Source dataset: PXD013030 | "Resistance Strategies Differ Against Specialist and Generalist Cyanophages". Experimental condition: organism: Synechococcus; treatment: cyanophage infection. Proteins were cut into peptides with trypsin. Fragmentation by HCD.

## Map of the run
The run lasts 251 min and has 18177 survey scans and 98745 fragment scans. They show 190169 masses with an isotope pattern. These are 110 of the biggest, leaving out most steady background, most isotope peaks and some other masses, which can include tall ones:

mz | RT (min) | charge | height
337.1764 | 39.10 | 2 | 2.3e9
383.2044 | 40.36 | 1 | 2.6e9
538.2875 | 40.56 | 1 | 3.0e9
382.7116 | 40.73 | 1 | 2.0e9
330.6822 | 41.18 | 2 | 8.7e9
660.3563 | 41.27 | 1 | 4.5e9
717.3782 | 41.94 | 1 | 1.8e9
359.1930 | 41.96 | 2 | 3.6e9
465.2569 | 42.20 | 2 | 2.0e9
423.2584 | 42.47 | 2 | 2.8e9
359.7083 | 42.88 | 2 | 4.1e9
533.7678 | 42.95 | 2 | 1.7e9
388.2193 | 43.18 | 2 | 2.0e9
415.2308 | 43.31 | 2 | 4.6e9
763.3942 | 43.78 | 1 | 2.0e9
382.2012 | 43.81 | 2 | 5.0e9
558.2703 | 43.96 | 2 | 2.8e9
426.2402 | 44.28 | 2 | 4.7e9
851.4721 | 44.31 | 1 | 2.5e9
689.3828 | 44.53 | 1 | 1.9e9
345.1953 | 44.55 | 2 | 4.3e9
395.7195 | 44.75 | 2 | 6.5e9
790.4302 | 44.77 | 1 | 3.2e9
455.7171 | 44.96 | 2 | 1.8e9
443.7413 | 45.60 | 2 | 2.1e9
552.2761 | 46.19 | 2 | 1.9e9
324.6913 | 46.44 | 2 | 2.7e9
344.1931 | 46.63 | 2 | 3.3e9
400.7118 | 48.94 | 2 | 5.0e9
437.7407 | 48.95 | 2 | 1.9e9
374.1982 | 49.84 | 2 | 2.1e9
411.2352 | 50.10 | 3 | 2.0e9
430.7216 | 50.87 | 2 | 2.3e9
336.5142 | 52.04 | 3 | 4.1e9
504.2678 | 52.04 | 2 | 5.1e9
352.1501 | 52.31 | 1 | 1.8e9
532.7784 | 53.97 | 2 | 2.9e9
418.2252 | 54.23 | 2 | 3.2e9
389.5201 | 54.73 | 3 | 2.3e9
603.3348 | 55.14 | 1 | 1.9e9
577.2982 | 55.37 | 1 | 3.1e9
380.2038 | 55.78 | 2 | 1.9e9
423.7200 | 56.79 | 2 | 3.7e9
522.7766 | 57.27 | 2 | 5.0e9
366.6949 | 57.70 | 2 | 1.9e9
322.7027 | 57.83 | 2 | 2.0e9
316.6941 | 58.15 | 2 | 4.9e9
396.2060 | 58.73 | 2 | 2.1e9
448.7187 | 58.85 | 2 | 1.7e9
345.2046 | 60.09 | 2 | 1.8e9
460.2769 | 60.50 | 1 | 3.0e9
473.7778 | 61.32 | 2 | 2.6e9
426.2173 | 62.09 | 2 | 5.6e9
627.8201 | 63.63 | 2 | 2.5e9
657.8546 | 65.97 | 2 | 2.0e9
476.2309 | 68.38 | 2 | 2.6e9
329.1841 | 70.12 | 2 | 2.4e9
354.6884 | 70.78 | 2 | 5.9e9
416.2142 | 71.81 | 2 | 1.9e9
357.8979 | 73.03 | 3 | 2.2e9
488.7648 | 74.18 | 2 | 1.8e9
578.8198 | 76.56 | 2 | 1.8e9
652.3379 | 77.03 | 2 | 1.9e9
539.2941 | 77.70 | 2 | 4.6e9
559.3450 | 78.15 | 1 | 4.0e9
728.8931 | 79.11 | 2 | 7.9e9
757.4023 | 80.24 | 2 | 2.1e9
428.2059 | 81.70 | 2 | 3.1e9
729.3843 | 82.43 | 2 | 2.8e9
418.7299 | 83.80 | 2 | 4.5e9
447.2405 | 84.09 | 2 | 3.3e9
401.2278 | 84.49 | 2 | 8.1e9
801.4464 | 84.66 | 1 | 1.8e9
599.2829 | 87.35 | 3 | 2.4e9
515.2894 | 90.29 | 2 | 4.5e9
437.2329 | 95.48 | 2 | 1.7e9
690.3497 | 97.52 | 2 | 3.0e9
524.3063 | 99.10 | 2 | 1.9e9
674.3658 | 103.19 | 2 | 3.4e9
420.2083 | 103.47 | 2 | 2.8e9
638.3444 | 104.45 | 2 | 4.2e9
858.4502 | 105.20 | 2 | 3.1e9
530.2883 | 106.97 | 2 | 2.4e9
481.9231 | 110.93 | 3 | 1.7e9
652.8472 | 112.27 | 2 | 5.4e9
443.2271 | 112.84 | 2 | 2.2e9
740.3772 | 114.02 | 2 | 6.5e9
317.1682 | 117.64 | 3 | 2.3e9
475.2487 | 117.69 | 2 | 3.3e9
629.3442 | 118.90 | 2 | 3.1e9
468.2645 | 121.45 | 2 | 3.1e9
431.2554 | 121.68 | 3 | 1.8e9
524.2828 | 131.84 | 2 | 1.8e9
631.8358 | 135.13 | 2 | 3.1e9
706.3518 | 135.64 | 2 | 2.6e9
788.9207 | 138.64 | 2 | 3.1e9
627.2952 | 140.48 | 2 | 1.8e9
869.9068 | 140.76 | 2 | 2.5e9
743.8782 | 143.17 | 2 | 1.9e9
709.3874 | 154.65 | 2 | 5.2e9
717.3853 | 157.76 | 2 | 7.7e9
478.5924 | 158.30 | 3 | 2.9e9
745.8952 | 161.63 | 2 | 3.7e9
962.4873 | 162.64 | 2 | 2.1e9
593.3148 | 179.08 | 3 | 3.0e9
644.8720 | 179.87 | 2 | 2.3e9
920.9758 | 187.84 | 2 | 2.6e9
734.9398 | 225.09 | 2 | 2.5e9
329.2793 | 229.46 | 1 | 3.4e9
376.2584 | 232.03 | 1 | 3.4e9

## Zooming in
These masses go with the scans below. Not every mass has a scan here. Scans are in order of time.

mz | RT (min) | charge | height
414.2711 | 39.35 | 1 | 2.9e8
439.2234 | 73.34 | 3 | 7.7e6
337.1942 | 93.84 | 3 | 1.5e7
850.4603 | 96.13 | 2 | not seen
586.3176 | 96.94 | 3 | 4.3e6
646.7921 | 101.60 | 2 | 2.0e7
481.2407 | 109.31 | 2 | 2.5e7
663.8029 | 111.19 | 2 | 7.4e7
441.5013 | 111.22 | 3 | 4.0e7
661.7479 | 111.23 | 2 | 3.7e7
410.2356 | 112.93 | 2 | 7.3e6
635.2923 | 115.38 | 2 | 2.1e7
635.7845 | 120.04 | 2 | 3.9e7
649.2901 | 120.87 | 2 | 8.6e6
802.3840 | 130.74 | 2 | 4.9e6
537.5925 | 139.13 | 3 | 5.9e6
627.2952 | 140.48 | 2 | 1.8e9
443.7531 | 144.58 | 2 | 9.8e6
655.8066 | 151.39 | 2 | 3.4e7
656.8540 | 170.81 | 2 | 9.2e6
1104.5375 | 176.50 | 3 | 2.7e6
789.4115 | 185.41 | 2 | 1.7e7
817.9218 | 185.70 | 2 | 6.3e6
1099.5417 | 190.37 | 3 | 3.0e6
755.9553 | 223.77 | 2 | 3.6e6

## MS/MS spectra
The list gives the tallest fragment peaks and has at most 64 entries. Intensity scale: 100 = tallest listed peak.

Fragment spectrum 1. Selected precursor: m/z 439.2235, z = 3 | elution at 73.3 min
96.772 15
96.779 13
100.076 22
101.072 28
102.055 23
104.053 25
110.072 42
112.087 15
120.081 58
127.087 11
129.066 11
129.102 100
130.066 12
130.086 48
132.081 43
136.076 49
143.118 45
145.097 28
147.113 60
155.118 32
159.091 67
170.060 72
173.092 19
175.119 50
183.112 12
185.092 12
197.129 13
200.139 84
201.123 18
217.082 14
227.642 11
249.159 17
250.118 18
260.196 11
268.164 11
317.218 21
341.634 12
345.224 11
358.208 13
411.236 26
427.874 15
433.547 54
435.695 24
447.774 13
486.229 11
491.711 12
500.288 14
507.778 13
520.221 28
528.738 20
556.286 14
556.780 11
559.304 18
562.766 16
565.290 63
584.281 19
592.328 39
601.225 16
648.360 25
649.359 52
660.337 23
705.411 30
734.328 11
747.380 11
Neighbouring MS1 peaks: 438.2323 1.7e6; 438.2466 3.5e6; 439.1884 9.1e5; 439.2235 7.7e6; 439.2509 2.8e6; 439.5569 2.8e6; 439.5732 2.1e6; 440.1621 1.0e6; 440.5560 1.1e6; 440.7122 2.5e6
Sequence: WDRFEQHGIK
Chance of being right: 99%
Explained peaks: 101.072 imm(Q), 102.055 imm(E), 110.072 imm(H), 112.087 imm(R-NH3), 120.081 imm(F), 129.102 y1-H2O, 130.086 y1-NH3, 147.113 y1, 159.091 imm(W), 227.642 y4 2+, 260.196 y2, 317.218 y3, 433.547 precursor-NH3 3+, 491.711 b7-NH3 2+, 507.778 y8 2+, 520.221 b8-NH3 2+, 528.738 b8 2+, 556.286 y9-H2O 2+, 556.780 y9-NH3 2+, 565.290 y9 2+, 734.328 b5

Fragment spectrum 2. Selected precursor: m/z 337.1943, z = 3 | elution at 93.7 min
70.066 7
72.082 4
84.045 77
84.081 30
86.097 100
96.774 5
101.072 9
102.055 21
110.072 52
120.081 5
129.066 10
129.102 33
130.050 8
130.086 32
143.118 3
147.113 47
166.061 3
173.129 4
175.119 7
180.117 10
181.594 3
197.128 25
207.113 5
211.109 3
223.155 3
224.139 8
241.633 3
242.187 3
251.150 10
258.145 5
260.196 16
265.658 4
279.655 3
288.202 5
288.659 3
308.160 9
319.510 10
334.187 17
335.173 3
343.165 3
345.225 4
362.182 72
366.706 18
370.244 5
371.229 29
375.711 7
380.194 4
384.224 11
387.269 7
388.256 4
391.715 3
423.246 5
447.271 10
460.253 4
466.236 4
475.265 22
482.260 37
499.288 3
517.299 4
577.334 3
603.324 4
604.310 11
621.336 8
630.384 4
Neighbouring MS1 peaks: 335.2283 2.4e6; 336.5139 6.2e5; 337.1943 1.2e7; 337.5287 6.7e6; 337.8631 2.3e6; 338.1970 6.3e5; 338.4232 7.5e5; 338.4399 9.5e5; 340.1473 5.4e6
Sequence: EIHLEQLK
Chance of being right: 99%
Explained peaks: 84.045 imm(E-H2O), 84.081 imm(K-NH3), 86.097 imm(L/I), 101.072 imm(Q), 102.055 a1, 110.072 imm(H), 129.102 y1-H2O, 130.086 y1-NH3, 147.113 y1, 181.594 b3-H2O 2+, 223.155 int(IH-CO), 242.187 y2-H2O, 251.150 int(IH), 260.196 y2, 362.182 b3-H2O, 370.244 y3-H2O, 371.229 y3-NH3, 375.711 y6-NH3 2+, 380.194 b3, 384.224 y6 2+, 388.256 y3, 475.265 b4-H2O, 499.288 y4-H2O, 517.299 y4, 604.310 b5-H2O, 630.384 y5

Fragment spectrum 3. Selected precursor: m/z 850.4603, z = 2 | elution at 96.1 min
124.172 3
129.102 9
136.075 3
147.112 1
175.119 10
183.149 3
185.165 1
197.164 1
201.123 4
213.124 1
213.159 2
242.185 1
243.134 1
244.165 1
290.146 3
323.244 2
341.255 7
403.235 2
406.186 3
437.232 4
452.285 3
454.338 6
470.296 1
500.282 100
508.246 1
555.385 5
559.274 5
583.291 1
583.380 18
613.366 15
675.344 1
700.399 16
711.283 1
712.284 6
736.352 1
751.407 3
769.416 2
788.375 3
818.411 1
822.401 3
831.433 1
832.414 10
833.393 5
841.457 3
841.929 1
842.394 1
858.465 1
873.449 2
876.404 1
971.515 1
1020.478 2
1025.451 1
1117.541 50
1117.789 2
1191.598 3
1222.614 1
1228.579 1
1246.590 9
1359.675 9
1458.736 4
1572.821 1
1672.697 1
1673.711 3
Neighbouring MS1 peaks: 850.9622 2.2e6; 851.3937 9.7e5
Sequence: KLVLEPGTQQTVAC[Carbamidomethyl]R
Chance of being right: 99%
Explained peaks: 175.119 y1, 242.185 b2, 323.244 b3-H2O, 341.255 b3, 406.186 y3, 454.338 b4, 555.385 a5, 559.274 y10 2+, 583.380 b5, 841.457 precursor-H2O 2+, 1117.541 y10, 1228.579 y11-H2O, 1246.590 y11, 1359.675 y12, 1458.736 y13

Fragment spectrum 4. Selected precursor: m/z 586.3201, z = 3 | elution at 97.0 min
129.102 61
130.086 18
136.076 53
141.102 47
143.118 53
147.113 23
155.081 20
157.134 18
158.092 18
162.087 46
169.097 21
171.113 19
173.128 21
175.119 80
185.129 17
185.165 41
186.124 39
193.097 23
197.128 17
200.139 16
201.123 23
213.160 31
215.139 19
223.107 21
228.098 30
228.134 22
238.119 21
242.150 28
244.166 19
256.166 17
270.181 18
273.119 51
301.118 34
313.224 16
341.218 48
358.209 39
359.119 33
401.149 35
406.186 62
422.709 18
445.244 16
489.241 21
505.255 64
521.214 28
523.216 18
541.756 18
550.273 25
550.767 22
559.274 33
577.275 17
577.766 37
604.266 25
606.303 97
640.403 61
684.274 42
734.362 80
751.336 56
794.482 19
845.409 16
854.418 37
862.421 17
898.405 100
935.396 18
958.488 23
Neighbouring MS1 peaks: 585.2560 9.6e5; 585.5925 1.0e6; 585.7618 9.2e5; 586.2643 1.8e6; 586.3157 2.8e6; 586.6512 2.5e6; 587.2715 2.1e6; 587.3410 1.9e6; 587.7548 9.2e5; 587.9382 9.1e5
Relative to scan 3, this peptide measures about 57.03 Da heavier. Shared peaks include scan 3's y1, y3 and y10 2+. Moved by the same mass: that scan's b5 to 640.403.
Sequence: [Carbamidomethyl]-KLVLEPGTQQTVAC[Carbamidomethyl]R
Chance of being right: 60%
Alternatives: K[Carbamidomethyl]LVLEPGTQQTVAC[Carbamidomethyl]R, 20%; KLVLE[Carbamidomethyl]PGTQQTVAC[Carbamidomethyl]R, 5%
Same sequence; the site is what is uncertain.
Explained peaks (top candidate): 141.102 b2-H2O 2+, 158.092 y1-NH3, 175.119 y1, 186.124 b1, 406.186 y3, 422.709 y7-H2O 2+, 505.255 y4, 550.273 y10-H2O 2+, 550.767 y10-NH3 2+, 559.274 y10 2+, 606.303 y5, 640.403 b5, 734.362 y6, 794.482 b7, 862.421 y7

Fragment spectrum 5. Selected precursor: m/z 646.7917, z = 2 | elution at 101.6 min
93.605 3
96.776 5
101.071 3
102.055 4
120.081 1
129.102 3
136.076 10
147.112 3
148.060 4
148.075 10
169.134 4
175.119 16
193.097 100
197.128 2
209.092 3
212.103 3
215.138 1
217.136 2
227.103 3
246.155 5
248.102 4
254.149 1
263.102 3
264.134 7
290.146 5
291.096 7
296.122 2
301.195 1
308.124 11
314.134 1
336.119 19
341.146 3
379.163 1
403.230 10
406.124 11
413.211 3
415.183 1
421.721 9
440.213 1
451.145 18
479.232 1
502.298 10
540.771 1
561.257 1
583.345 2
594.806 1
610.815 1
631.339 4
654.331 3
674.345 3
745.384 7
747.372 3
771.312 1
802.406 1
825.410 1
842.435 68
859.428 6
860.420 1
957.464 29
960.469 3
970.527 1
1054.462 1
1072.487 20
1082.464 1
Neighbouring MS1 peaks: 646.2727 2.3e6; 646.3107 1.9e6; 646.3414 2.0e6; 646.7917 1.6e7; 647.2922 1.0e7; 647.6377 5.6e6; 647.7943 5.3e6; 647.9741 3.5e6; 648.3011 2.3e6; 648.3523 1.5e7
Sequence: [Carbamidomethyl]-YDDPNEVLDR
Chance of being right: 85%
Explained peaks: 102.055 imm(E), 136.076 imm(Y), 175.119 y1, 193.097 a1, 212.103 int(PN), 290.146 y2, 308.124 a2, 336.119 b2, 341.146 int(PNE), 403.230 y3, 413.211 y7-NH3 2+, 421.721 y7 2+, 440.213 int(PNEV), 451.145 b3, 479.232 y8 2+, 502.298 y4, 631.339 y5, 745.384 y6, 825.410 y7-NH3, 842.435 y7, 957.464 y8, 1072.487 y9

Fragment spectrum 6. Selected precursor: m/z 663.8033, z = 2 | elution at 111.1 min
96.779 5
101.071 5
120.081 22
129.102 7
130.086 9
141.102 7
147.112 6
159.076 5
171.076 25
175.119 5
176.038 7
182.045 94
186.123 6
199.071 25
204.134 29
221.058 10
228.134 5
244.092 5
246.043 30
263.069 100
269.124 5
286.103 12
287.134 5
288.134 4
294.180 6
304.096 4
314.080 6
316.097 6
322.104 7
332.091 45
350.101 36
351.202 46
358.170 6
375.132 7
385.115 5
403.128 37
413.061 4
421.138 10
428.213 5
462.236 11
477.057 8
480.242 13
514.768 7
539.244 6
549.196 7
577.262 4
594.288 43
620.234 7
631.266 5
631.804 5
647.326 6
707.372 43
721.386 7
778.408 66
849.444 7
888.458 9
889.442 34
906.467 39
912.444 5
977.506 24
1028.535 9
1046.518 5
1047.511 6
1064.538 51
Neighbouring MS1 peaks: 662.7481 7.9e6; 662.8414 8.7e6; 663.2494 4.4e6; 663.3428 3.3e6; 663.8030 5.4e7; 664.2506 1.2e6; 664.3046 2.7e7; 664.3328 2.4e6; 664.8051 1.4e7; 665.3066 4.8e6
Sequence: DM[Oxidation]SAQALNE[Carbamidomethyl]FK
Chance of being right: 50%
Alternatives: DM[Oxidation]SAQALNEFK[Carbamidomethyl], 20%
Same sequence; the site is what is uncertain.
Explained peaks (top candidate): 101.071 imm(Q), 120.081 imm(F), 129.102 y1-H2O, 130.086 y1-NH3, 147.112 y1, 159.076 int(SA), 199.071 b2-CH4SO, 228.134 int(LN), 263.069 b2, 269.124 int(SAQ-H2O), 286.103 b3-CH4SO, 287.134 int(SAQ), 294.180 y2, 322.104 a3, 332.091 b3-H2O, 350.101 b3, 358.170 int(SAQA), 403.128 b4-H2O, 421.138 b4, 462.236 y3-H2O, 480.242 y3, 549.196 b5, 577.262 y4-NH3, 594.288 y4, 620.234 b6, 631.804 precursor-CH4SO 2+, 707.372 y5, 778.408 y6, 888.458 y7-H2O, 889.442 y7-NH3, 906.467 y7, 977.506 y8, 1046.518 y9-H2O, 1047.511 y9-NH3, 1064.538 y9

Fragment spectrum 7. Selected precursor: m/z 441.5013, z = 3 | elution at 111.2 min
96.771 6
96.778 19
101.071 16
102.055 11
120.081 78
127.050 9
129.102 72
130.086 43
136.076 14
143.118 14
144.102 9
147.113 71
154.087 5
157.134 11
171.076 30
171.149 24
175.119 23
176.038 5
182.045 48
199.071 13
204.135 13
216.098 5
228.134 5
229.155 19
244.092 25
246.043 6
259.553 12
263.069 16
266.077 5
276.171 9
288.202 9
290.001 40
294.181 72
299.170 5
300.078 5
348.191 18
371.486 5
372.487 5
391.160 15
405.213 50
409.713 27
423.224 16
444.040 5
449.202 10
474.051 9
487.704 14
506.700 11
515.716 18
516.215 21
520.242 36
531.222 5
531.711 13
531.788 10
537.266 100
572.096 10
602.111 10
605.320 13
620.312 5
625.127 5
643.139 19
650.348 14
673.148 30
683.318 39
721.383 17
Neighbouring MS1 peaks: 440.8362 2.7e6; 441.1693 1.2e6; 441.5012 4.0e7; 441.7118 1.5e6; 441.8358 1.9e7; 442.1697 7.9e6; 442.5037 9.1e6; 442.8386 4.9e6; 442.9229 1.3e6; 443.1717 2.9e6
Sequence: DM[Oxidation]SAQALNEFK and an iron(III) ion in place of three protons (+52.911 Da), position not fixed by the fragments
Chance of being right: 90%
Explained peaks: 101.071 imm(Q), 102.055 imm(E), 120.081 imm(F), 129.102 y1-H2O, 130.086 y1-NH3, 147.113 y1, 216.098 int(NE-CO), 228.134 int(LN), 244.092 int(NE), 276.171 y2-H2O, 294.181 y2, 299.170 int(ALN), 391.160 int(NEF), 405.213 y3-H2O, 423.224 y3, 474.051 b4, 520.242 y4-NH3, 537.266 y4, 602.111 b5, 650.348 y5, 673.148 b6, 721.383 y6

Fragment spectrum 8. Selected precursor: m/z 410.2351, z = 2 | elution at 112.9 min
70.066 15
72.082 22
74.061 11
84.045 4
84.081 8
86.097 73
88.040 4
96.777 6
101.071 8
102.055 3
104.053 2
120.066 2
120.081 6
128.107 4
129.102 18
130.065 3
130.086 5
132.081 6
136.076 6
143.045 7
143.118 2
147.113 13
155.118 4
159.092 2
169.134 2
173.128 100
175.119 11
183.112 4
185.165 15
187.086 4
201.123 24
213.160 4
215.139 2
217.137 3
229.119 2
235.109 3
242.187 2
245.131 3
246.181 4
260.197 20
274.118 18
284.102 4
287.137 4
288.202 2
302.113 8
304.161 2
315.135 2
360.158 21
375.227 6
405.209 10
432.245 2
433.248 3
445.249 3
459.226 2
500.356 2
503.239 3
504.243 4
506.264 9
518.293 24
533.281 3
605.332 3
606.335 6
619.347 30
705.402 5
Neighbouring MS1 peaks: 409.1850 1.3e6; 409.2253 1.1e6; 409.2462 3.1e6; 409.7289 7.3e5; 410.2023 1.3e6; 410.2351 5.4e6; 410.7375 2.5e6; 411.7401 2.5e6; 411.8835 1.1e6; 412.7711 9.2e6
Sequence: TVLMDLK
Chance of being right: 99%
Explained peaks: 72.082 imm(V), 74.061 a1, 84.081 imm(K-NH3), 86.097 imm(L/I), 88.040 imm(D), 104.053 imm(M), 129.102 y1-H2O, 130.086 y1-NH3, 147.113 y1, 173.128 a2, 183.112 b2-H2O, 185.165 int(VL-CO), 201.123 b2, 213.160 int(VL), 217.137 int(LM-CO), 229.119 int(DL), 242.187 y2-H2O, 245.131 int(LM), 260.197 y2, 360.158 int(LMD), 375.227 y3, 445.249 b4, 459.226 int(VLMD), 506.264 y4, 619.347 y5

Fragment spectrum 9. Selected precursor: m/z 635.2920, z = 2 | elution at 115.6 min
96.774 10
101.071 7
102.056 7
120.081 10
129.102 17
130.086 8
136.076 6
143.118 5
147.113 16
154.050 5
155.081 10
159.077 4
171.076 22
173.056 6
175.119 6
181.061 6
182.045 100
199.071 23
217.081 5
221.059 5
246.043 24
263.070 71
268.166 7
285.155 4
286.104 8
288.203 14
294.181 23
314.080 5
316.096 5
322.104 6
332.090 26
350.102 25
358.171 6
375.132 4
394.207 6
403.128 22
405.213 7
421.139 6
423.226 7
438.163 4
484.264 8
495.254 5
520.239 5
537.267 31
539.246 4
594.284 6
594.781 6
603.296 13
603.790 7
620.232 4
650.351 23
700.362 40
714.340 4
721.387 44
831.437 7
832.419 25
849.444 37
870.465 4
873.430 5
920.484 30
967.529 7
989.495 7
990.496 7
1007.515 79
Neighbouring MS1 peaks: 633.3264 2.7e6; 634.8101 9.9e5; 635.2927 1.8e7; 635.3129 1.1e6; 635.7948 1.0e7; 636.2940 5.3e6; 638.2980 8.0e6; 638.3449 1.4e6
Relative to scan 7, the neutral mass is about 52.91 Da lighter. Recurring here: that scan's y1, y2, y3, y4, y5 and y6. Moved by the same mass: that scan's b4 to 421.139, b6 to 620.232.
Sequence: DM[Oxidation]SAQALNEFK
Chance of being right: 99%
Explained peaks: 101.071 imm(Q), 102.056 imm(E), 120.081 imm(F), 129.102 y1-H2O, 130.086 y1-NH3, 147.113 y1, 159.077 int(SA), 199.071 b2-CH4SO, 263.070 b2, 286.104 b3-CH4SO, 294.181 y2, 322.104 a3, 332.090 b3-H2O, 350.102 b3, 358.171 int(SAQA), 403.128 b4-H2O, 405.213 y3-H2O, 421.139 b4, 423.226 y3, 495.254 y9-H2O 2+, 520.239 y4-NH3, 537.267 y4, 603.296 precursor-CH4SO 2+, 620.232 b6, 650.351 y5, 721.387 y6, 831.437 y7-H2O, 832.419 y7-NH3, 849.444 y7, 920.484 y8, 990.496 y9-NH3, 1007.515 y9

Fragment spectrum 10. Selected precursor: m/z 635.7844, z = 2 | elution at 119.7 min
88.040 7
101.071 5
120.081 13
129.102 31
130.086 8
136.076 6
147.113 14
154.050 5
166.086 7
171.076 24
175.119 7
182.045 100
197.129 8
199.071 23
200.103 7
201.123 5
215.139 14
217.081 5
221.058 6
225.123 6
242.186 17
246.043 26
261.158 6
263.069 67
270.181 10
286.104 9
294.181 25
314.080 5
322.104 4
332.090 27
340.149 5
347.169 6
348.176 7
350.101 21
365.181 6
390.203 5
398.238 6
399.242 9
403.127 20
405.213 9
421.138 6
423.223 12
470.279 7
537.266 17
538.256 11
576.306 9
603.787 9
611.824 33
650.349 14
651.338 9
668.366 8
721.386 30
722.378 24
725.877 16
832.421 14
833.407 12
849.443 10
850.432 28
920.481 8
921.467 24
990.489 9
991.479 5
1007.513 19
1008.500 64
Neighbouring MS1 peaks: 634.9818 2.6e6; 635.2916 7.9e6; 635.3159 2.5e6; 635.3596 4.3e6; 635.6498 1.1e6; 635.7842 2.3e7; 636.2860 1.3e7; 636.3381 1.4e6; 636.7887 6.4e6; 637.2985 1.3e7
Relative to scan 9, this peptide measures about 0.98 Da heavier. Recurring here: scan 9's b2, b3, b4, y1, y2 and y3. Shifted by that mass: scan 9's y4 to 538.256, y5 to 651.338, y6 to 722.378, y7 to 850.432, y8 to 921.467.
Sequence: DM[Oxidation]SAQALN[Deamidated]EFK
Chance of being right: 70%
Alternatives: DM[Oxidation]SAQ[Deamidated]ALNEFK, 20%
Same sequence; the site is what is uncertain.
Explained peaks (top candidate): 88.040 a1, 101.071 imm(Q), 120.081 imm(F), 129.102 y1-H2O, 130.086 y1-NH3, 147.113 y1, 199.071 b2-CH4SO, 200.103 int(AQ), 263.069 b2, 286.104 b3-CH4SO, 294.181 y2, 322.104 a3, 332.090 b3-H2O, 350.101 b3, 403.127 b4-H2O, 405.213 y3-H2O, 421.138 b4, 423.223 y3, 538.256 y4, 603.787 precursor-CH4SO 2+, 651.338 y5, 722.378 y6, 832.421 y7-H2O, 833.407 y7-NH3, 850.432 y7, 921.467 y8, 990.489 y9-H2O, 991.479 y9-NH3, 1008.500 y9

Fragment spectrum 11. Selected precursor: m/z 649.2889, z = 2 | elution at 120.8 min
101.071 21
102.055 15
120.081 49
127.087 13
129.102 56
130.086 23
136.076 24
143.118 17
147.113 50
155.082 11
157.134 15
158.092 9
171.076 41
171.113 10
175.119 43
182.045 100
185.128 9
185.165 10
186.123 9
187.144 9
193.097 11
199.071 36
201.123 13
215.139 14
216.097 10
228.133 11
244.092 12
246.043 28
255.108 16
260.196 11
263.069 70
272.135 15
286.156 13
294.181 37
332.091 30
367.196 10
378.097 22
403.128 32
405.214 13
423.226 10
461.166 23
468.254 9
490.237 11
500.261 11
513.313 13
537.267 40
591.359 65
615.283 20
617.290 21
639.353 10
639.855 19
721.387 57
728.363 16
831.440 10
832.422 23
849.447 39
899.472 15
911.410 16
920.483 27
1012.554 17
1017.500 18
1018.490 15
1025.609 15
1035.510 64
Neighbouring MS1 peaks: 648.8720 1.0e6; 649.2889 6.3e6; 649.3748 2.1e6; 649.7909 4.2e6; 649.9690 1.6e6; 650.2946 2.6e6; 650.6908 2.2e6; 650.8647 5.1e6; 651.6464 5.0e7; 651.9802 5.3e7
Relative to scan 9, the neutral mass is about 27.99 Da heavier. Shared peaks include scan 9's b2, y1, y2, y3, y4, y6, y7 and y8. Moved by the same mass: scan 9's b3 to 378.097, y9 to 1035.510.
Sequence: DM[Oxidation]S[Formyl]AQALNEFK
Chance of being right: 90%
Explained peaks: 101.071 imm(Q), 102.055 imm(E), 120.081 imm(F), 129.102 y1-H2O, 130.086 y1-NH3, 147.113 y1, 199.071 b2-CH4SO, 263.069 b2, 294.181 y2, 378.097 b3, 405.214 y3-H2O, 423.226 y3, 537.267 y4, 617.290 precursor-CH4SO 2+, 721.387 y6, 831.440 y7-H2O, 832.422 y7-NH3, 849.447 y7, 920.483 y8, 1017.500 y9-H2O, 1018.490 y9-NH3, 1035.510 y9

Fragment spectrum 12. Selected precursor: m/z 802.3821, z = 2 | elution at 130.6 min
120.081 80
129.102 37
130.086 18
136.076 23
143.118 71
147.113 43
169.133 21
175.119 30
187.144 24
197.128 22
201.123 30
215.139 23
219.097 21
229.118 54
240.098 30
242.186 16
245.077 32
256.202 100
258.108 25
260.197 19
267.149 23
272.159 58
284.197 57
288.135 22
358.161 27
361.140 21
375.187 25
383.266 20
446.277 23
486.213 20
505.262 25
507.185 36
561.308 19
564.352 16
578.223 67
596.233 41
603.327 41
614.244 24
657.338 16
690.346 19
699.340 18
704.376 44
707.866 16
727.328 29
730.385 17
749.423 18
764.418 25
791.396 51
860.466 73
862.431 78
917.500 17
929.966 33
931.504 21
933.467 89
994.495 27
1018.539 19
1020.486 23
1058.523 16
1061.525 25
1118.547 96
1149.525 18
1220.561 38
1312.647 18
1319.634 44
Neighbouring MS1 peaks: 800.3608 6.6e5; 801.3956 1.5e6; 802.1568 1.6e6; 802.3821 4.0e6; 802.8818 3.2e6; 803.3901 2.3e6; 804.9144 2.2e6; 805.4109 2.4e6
Sequence: LDEQGQAATEDWIK
Chance of being right: 99%
Explained peaks: 129.102 y1-H2O, 130.086 y1-NH3, 147.113 y1, 201.123 a2, 229.118 b2, 242.186 y2-H2O, 260.197 y2, 358.161 b3, 446.277 y3, 561.308 y4, 690.346 y5, 791.396 y6, 862.431 y7, 933.467 y8, 1061.525 y9, 1118.547 y10

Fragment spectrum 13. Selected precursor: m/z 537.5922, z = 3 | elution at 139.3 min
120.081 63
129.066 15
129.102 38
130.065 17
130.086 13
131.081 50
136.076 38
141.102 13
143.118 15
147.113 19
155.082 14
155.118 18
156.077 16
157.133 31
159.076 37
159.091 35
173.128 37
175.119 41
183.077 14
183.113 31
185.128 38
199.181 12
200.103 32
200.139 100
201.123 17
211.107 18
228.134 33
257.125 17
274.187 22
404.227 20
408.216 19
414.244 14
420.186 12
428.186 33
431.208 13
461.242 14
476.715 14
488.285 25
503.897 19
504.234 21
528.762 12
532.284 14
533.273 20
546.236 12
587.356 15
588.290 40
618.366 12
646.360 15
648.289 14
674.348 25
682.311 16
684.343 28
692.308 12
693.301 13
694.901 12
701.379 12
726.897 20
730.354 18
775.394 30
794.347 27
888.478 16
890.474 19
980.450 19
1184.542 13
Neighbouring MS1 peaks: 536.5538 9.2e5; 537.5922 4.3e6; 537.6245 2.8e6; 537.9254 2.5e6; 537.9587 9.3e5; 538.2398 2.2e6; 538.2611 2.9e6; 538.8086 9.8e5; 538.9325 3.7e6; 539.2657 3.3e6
Sequence: NLAQGFSVTFDHM[Oxidation]K
Chance of being right: 99%
Explained peaks: 120.081 imm(F), 129.102 y1-H2O, 130.086 y1-NH3, 147.113 y1, 200.139 a2, 211.107 b2-NH3, 228.134 b2, 257.125 int(AQG), 420.186 int(QGFS), 431.208 y3, 546.236 y4, 648.289 y11-NH3 2+, 693.301 y5, 730.354 y6-CH4SO, 794.347 y6, 980.450 y8, 1184.542 y10

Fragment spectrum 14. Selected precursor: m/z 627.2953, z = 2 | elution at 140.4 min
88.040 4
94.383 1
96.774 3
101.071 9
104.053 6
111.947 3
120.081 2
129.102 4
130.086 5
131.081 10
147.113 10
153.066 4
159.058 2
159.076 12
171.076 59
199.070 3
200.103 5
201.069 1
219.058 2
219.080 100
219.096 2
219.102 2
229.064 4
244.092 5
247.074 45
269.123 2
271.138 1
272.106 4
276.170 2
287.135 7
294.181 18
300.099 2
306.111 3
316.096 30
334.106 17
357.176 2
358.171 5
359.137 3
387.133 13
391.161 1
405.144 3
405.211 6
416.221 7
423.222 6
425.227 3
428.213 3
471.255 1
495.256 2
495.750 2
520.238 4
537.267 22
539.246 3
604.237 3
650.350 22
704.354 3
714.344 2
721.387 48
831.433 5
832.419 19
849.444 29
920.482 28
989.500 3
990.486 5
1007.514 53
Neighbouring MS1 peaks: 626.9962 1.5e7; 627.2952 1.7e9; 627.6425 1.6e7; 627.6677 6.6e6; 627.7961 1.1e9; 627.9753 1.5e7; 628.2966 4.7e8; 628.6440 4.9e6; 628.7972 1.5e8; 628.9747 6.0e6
Against scan 9, this peptide measures about 15.99 Da lighter. Recurring here: that scan's y2, y3, y4, y5, y6, y7, y8 and y9. Shifted by that mass: scan 9's b2 to 247.074, b3 to 334.106, b4 to 405.144, b6 to 604.237.
Sequence: DMSAQALNEFK
Chance of being right: 99%
Explained peaks: 88.040 a1, 101.071 imm(Q), 104.053 imm(M), 120.081 imm(F), 129.102 y1-H2O, 130.086 y1-NH3, 131.081 int(SA-CO), 147.113 y1, 159.076 int(SA), 200.103 int(AQ), 219.080 a2, 229.064 b2-H2O, 244.092 int(NE), 247.074 b2, 269.123 int(SAQ-H2O), 271.138 int(AQA), 276.170 y2-H2O, 287.135 int(SAQ), 294.181 y2, 306.111 a3, 316.096 b3-H2O, 334.106 b3, 357.176 int(LNE), 358.171 int(SAQA), 387.133 b4-H2O, 391.161 int(NEF), 405.144 b4, 405.211 y3-H2O, 416.221 y7-H2O 2+, 423.222 y3, 425.227 y7 2+, 428.213 int(ALNE), 495.256 y9-H2O 2+, 495.750 y9-NH3 2+, 520.238 y4-NH3, 537.267 y4, 604.237 b6, 650.350 y5, 704.354 y6-NH3, 721.387 y6, 831.433 y7-H2O, 832.419 y7-NH3, 849.444 y7, 920.482 y8, 989.500 y9-H2O, 990.486 y9-NH3, 1007.514 y9

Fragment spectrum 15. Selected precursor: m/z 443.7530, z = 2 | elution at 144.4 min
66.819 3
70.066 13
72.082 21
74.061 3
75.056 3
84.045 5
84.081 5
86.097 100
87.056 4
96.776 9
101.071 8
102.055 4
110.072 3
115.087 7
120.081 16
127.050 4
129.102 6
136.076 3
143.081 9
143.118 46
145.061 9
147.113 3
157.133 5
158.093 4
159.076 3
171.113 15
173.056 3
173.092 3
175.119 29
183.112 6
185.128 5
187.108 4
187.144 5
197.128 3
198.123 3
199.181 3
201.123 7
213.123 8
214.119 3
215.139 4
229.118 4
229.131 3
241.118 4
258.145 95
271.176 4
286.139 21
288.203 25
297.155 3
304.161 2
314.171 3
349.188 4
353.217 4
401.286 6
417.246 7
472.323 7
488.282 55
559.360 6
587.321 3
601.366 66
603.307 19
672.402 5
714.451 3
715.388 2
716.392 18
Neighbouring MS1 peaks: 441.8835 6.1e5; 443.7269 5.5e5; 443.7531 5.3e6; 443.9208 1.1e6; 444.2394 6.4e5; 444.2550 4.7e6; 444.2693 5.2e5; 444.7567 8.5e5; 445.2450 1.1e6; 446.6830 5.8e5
Sequence: AVDLAEIR
Chance of being right: 90%
Explained peaks: 72.082 imm(V), 84.045 imm(E-H2O), 86.097 imm(L/I), 102.055 imm(E), 143.118 a2, 157.133 int(LA-CO), 158.093 y1-NH3, 171.113 b2, 175.119 y1, 185.128 int(LA), 201.123 int(DL-CO), 229.118 int(DL), 258.145 a3, 271.176 y2-NH3, 286.139 b3, 288.203 y2, 314.171 int(LAE), 417.246 y3, 488.282 y4, 601.366 y5, 716.392 y6

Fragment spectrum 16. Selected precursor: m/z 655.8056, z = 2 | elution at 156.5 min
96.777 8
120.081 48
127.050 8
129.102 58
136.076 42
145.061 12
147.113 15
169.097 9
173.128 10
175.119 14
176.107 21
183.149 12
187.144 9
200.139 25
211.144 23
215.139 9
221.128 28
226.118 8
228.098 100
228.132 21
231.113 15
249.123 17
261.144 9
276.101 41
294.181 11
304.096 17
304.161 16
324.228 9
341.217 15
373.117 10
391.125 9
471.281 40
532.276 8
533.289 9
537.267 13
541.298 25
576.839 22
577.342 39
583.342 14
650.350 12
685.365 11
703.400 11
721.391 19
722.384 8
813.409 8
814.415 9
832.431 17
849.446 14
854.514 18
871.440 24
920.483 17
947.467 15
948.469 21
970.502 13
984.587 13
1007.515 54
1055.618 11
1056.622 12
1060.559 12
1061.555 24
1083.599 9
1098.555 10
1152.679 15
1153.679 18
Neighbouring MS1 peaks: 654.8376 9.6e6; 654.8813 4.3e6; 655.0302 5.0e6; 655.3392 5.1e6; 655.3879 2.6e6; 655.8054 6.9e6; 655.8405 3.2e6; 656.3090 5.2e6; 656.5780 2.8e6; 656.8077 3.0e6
Sequence: [Carbamidomethyl]-DMSAQALNEFK
Chance of being right: 35%
Alternatives: D[Carbamidomethyl]MSAQALNEFK, 30%; DM[Carbamidomethyl]SAQALNEFK, 15%
Same sequence; the site is what is uncertain.
Explained peaks (top candidate): 120.081 imm(F), 129.102 y1-H2O, 145.061 a1, 147.113 y1, 276.101 a2, 294.181 y2, 304.096 b2, 373.117 b3-H2O, 391.125 b3, 537.267 y4, 650.350 y5, 721.391 y6, 849.446 y7, 920.483 y8, 1007.515 y9

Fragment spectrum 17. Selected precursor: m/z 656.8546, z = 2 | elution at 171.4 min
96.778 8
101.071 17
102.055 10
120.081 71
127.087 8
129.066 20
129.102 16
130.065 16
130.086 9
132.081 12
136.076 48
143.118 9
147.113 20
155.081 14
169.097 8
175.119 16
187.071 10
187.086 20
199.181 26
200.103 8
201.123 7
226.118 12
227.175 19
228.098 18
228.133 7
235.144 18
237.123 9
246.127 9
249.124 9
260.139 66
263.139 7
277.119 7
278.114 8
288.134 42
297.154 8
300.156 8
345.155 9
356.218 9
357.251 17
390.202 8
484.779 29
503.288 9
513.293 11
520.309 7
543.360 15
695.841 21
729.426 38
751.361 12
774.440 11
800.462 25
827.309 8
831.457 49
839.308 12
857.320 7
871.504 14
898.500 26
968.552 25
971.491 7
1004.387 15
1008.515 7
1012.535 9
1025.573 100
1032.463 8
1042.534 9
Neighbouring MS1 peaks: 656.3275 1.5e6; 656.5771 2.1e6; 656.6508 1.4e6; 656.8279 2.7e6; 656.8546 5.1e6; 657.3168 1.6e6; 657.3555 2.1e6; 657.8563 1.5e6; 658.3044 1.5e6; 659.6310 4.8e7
Sequence: TWGPAAADALLAR
Chance of being right: 99%
Explained peaks: 175.119 y1, 226.118 int(GPA), 260.139 a2, 288.134 b2, 297.154 int(GPAA), 300.156 int(DAL), 345.155 b3, 484.779 y10 2+, 513.293 y11 2+, 543.360 y5, 729.426 y7, 800.462 y8, 871.504 y9, 968.552 y10, 1025.573 y11
Probably mixed in: LLEFLSSDQAQGGYAAANHEYPLK [z=4] - 147.113 y1, 227.175 b2, 356.218 b3, 357.251 y3, 503.288 b4, 520.309 y4, 971.491 y8, 1042.534 y9

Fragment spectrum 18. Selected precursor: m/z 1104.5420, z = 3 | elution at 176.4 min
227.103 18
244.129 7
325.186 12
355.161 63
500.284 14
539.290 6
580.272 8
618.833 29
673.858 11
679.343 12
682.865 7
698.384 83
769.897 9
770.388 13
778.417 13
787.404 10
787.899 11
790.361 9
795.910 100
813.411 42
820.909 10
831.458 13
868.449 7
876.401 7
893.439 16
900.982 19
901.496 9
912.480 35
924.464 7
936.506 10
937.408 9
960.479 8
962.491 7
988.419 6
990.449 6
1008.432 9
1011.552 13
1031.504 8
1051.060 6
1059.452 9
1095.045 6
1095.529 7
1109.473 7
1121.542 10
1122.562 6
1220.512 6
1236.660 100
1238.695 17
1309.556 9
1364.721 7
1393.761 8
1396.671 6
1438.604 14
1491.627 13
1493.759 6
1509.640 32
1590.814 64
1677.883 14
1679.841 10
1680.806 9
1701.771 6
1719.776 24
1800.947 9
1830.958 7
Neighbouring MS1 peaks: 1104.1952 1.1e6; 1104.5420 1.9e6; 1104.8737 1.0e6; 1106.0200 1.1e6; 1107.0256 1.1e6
Sequence: SFESPELM[Oxidation]ATEAEAPIPEQPQVVDPTPIDR via the M+2 peak
Chance of being right: 90%
Explained peaks: 227.103 int(PE), 325.186 int(PQV), 355.161 int(PEQ), 500.284 y4, 580.272 int(PEQPQ), 618.833 y11 2+, 673.858 y12-H2O 2+, 679.343 int(PEQPQV), 682.865 y12 2+, 698.384 y6, 787.404 y14-NH3 2+, 787.899 y14-NH3 2+ isotope, 790.361 b7, 795.910 y14 2+, 813.411 y7, 900.982 y16 2+, 912.480 y8, 936.506 y17 2+, 937.408 b8, 1008.432 b9, 1011.552 y9, 1109.473 b10, 1220.512 b11-H2O, 1236.660 y11, 1309.556 b12, 1364.721 y12, 1438.604 b13, 1491.627 b14-H2O, 1493.759 y13, 1509.640 b14, 1590.814 y14, 1701.771 b16-H2O, 1719.776 b16, 1800.947 y16

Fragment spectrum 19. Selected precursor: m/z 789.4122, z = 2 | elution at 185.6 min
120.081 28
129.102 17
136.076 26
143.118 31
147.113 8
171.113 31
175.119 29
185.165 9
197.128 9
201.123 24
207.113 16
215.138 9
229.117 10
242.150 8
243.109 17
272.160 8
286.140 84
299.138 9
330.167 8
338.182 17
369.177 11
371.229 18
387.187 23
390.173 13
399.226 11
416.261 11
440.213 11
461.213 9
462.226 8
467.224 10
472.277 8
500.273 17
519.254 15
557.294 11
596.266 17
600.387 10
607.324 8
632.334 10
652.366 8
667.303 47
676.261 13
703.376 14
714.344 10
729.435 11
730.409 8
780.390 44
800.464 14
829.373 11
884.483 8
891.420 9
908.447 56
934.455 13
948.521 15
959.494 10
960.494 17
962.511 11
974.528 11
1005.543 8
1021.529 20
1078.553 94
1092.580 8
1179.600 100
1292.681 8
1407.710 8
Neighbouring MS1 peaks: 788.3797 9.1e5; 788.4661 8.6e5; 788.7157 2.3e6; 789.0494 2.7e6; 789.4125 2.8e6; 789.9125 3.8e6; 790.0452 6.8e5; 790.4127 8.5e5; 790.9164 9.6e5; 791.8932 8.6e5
Sequence: GLDLTGLQIAEEYR
Chance of being right: 60%
Alternatives: GLDITGLQIAEEYR, 40%
Mass alone cannot separate the I and L versions.
Explained peaks (top candidate): 136.076 imm(Y), 143.118 a2, 171.113 b2, 175.119 y1, 197.128 int(LT-H2O), 201.123 int(LD-CO), 215.138 int(LT), 229.117 int(LD), 242.150 int(LQ), 272.160 int(LTG), 286.140 b3, 330.167 int(DLT), 338.182 y2, 371.229 a4, 387.187 int(DLTG), 399.226 b4, 467.224 y3, 472.277 a5, 500.273 b5, 557.294 b6, 596.266 y4, 652.366 b7-H2O, 667.303 y5, 780.390 y6, 891.420 y7-NH3, 908.447 y7, 1021.529 y8, 1078.553 y9, 1179.600 y10, 1292.681 y11, 1407.710 y12

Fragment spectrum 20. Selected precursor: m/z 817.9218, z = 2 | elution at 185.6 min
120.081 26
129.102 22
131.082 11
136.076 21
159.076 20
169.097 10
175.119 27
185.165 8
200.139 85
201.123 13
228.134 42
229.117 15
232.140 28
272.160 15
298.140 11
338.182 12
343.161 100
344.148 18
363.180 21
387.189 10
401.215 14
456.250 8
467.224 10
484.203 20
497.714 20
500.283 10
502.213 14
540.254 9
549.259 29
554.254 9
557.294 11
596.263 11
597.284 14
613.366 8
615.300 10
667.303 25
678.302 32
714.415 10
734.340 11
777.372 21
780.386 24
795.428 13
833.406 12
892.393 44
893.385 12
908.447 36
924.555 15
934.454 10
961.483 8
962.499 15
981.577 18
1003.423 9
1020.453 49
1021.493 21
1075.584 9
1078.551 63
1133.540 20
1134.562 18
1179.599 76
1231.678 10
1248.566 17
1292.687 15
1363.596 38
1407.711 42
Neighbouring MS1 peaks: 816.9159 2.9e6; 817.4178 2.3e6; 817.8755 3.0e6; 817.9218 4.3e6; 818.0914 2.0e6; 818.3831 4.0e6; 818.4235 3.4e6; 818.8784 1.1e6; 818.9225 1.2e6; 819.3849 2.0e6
Sequence: [Carbamidomethyl]-GLDLTGLQIAEEYR
Chance of being right: 35%
Alternatives: [Carbamidomethyl]-GLDITGLQIAEEYR, 35%
Mass alone cannot separate the I and L versions.
Explained peaks (top candidate): 131.082 int(TG-CO), 136.076 imm(Y), 159.076 int(TG), 175.119 y1, 200.139 a2, 201.123 int(LD-CO), 228.134 b2, 229.117 int(LD), 272.160 int(LTG), 338.182 y2, 343.161 b3, 387.189 int(DLTG), 456.250 b4, 467.224 y3, 557.294 b5, 596.263 y4, 667.303 y5, 780.386 y6, 908.447 y7, 1078.551 y9, 1179.599 y10, 1292.687 y11, 1407.711 y12

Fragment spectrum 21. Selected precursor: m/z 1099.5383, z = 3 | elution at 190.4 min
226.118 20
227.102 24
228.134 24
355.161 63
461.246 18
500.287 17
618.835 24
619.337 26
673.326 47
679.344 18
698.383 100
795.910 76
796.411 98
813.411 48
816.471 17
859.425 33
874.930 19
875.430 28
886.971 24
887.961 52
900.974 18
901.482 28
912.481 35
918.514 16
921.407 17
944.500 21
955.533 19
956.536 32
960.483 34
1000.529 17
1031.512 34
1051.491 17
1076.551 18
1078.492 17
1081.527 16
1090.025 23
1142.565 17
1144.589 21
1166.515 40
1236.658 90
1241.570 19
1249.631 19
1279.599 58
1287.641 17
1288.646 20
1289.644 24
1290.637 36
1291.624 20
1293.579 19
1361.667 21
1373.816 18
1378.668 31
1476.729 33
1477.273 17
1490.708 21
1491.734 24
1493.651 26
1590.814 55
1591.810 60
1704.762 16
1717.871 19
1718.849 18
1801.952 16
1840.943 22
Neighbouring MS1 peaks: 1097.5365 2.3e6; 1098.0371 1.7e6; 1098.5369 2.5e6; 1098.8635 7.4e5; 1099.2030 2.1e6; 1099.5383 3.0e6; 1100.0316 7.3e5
Sequence: SFESPELMATEAEAPIPEQPQVVDPTPIDR via the M+3 peak
Chance of being right: 90%
Explained peaks: 355.161 int(PEQ), 500.287 y4, 618.835 y11 2+, 619.337 y11 2+ isotope, 679.344 int(PEQPQV), 698.383 y6, 795.910 y14 2+, 796.411 y14 2+ isotope, 813.411 y7, 900.974 y16 2+, 901.482 y16 2+ isotope, 912.481 y8, 921.407 b8, 1142.565 y21-H2O 2+, 1236.658 y11, 1293.579 b12, 1476.729 y13-NH3, 1493.651 b14, 1590.814 y14, 1591.810 y14 isotope

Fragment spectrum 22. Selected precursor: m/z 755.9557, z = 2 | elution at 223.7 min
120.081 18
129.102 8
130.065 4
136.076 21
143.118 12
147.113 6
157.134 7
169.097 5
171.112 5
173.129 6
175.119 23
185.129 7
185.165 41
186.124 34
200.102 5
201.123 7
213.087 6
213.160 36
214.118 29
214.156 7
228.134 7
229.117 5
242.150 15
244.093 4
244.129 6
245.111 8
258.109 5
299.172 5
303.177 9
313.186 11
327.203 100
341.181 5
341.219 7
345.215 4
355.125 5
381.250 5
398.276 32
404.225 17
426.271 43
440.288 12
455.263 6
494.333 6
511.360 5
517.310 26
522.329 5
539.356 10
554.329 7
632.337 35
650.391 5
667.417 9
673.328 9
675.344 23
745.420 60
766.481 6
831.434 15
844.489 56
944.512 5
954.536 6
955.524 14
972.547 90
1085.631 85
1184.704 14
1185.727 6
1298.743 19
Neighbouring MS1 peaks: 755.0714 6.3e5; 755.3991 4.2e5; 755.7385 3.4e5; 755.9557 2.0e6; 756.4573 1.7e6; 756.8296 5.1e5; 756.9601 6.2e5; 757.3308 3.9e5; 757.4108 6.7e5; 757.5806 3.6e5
Sequence: LVNVLQVLDLTQR
Chance of being right: 90%
Explained peaks: 175.119 y1, 185.165 a2, 186.124 int(VN-CO), 201.123 int(LD-CO), 213.160 b2, 214.118 int(VN), 214.156 int(LQ-CO), 228.134 int(QV), 229.117 int(LD), 242.150 int(LQ), 303.177 y2, 313.186 int(VNV), 327.203 b3, 341.219 int(VLQ), 398.276 a4, 404.225 y3, 426.271 b4, 440.288 int(VLQV), 455.263 int(NVLQ), 511.360 a5, 517.310 y4, 522.329 b5-NH3, 539.356 b5, 632.337 y5, 650.391 b6-NH3, 667.417 b6, 745.420 y6, 766.481 b7, 844.489 y7, 954.536 y8-H2O, 955.524 y8-NH3, 972.547 y8, 1085.631 y9, 1184.704 y10, 1298.743 y11

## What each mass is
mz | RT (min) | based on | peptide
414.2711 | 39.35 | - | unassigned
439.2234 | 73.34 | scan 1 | WDRFEQHGIK
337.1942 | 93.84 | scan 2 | EIHLEQLK
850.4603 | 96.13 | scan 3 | KLVLEPGTQQTVAC[Carbamidomethyl]R
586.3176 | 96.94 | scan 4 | [Carbamidomethyl]-KLVLEPGTQQTVAC[Carbamidomethyl]R (site uncertain)
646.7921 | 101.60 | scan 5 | [Carbamidomethyl]-YDDPNEVLDR
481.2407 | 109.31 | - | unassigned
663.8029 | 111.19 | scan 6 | DM[Oxidation]SAQALNE[Carbamidomethyl]FK (only a guess)
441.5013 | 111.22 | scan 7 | DM[Oxidation]SAQALNEFK plus an iron(III) ion in place of three protons (+52.911 Da), site not determined
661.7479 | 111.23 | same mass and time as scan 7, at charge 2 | DM[Oxidation]SAQALNEFK plus an iron(III) ion in place of three protons (+52.911 Da), site not determined
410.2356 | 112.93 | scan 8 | TVLMDLK
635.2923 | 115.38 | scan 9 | DM[Oxidation]SAQALNEFK
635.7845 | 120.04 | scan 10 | DM[Oxidation]SAQALN[Deamidated]EFK (site uncertain)
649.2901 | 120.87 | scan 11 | DM[Oxidation]S[Formyl]AQALNEFK
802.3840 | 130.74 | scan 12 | LDEQGQAATEDWIK
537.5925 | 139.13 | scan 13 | NLAQGFSVTFDHM[Oxidation]K
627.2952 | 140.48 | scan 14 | DMSAQALNEFK
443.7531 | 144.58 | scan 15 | AVDLAEIR
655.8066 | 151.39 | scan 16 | [Carbamidomethyl]-DMSAQALNEFK (only a guess)
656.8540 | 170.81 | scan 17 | TWGPAAADALLAR
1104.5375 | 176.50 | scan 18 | SFESPELM[Oxidation]ATEAEAPIPEQPQVVDPTPIDR via the M+2 peak
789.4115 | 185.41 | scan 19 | GLDLTGLQIAEEYR (I or L uncertain)
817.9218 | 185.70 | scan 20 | [Carbamidomethyl]-GLDLTGLQIAEEYR (only a guess)
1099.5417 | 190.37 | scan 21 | SFESPELMATEAEAPIPEQPQVVDPTPIDR via the M+3 peak
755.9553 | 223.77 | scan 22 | LVNVLQVLDLTQR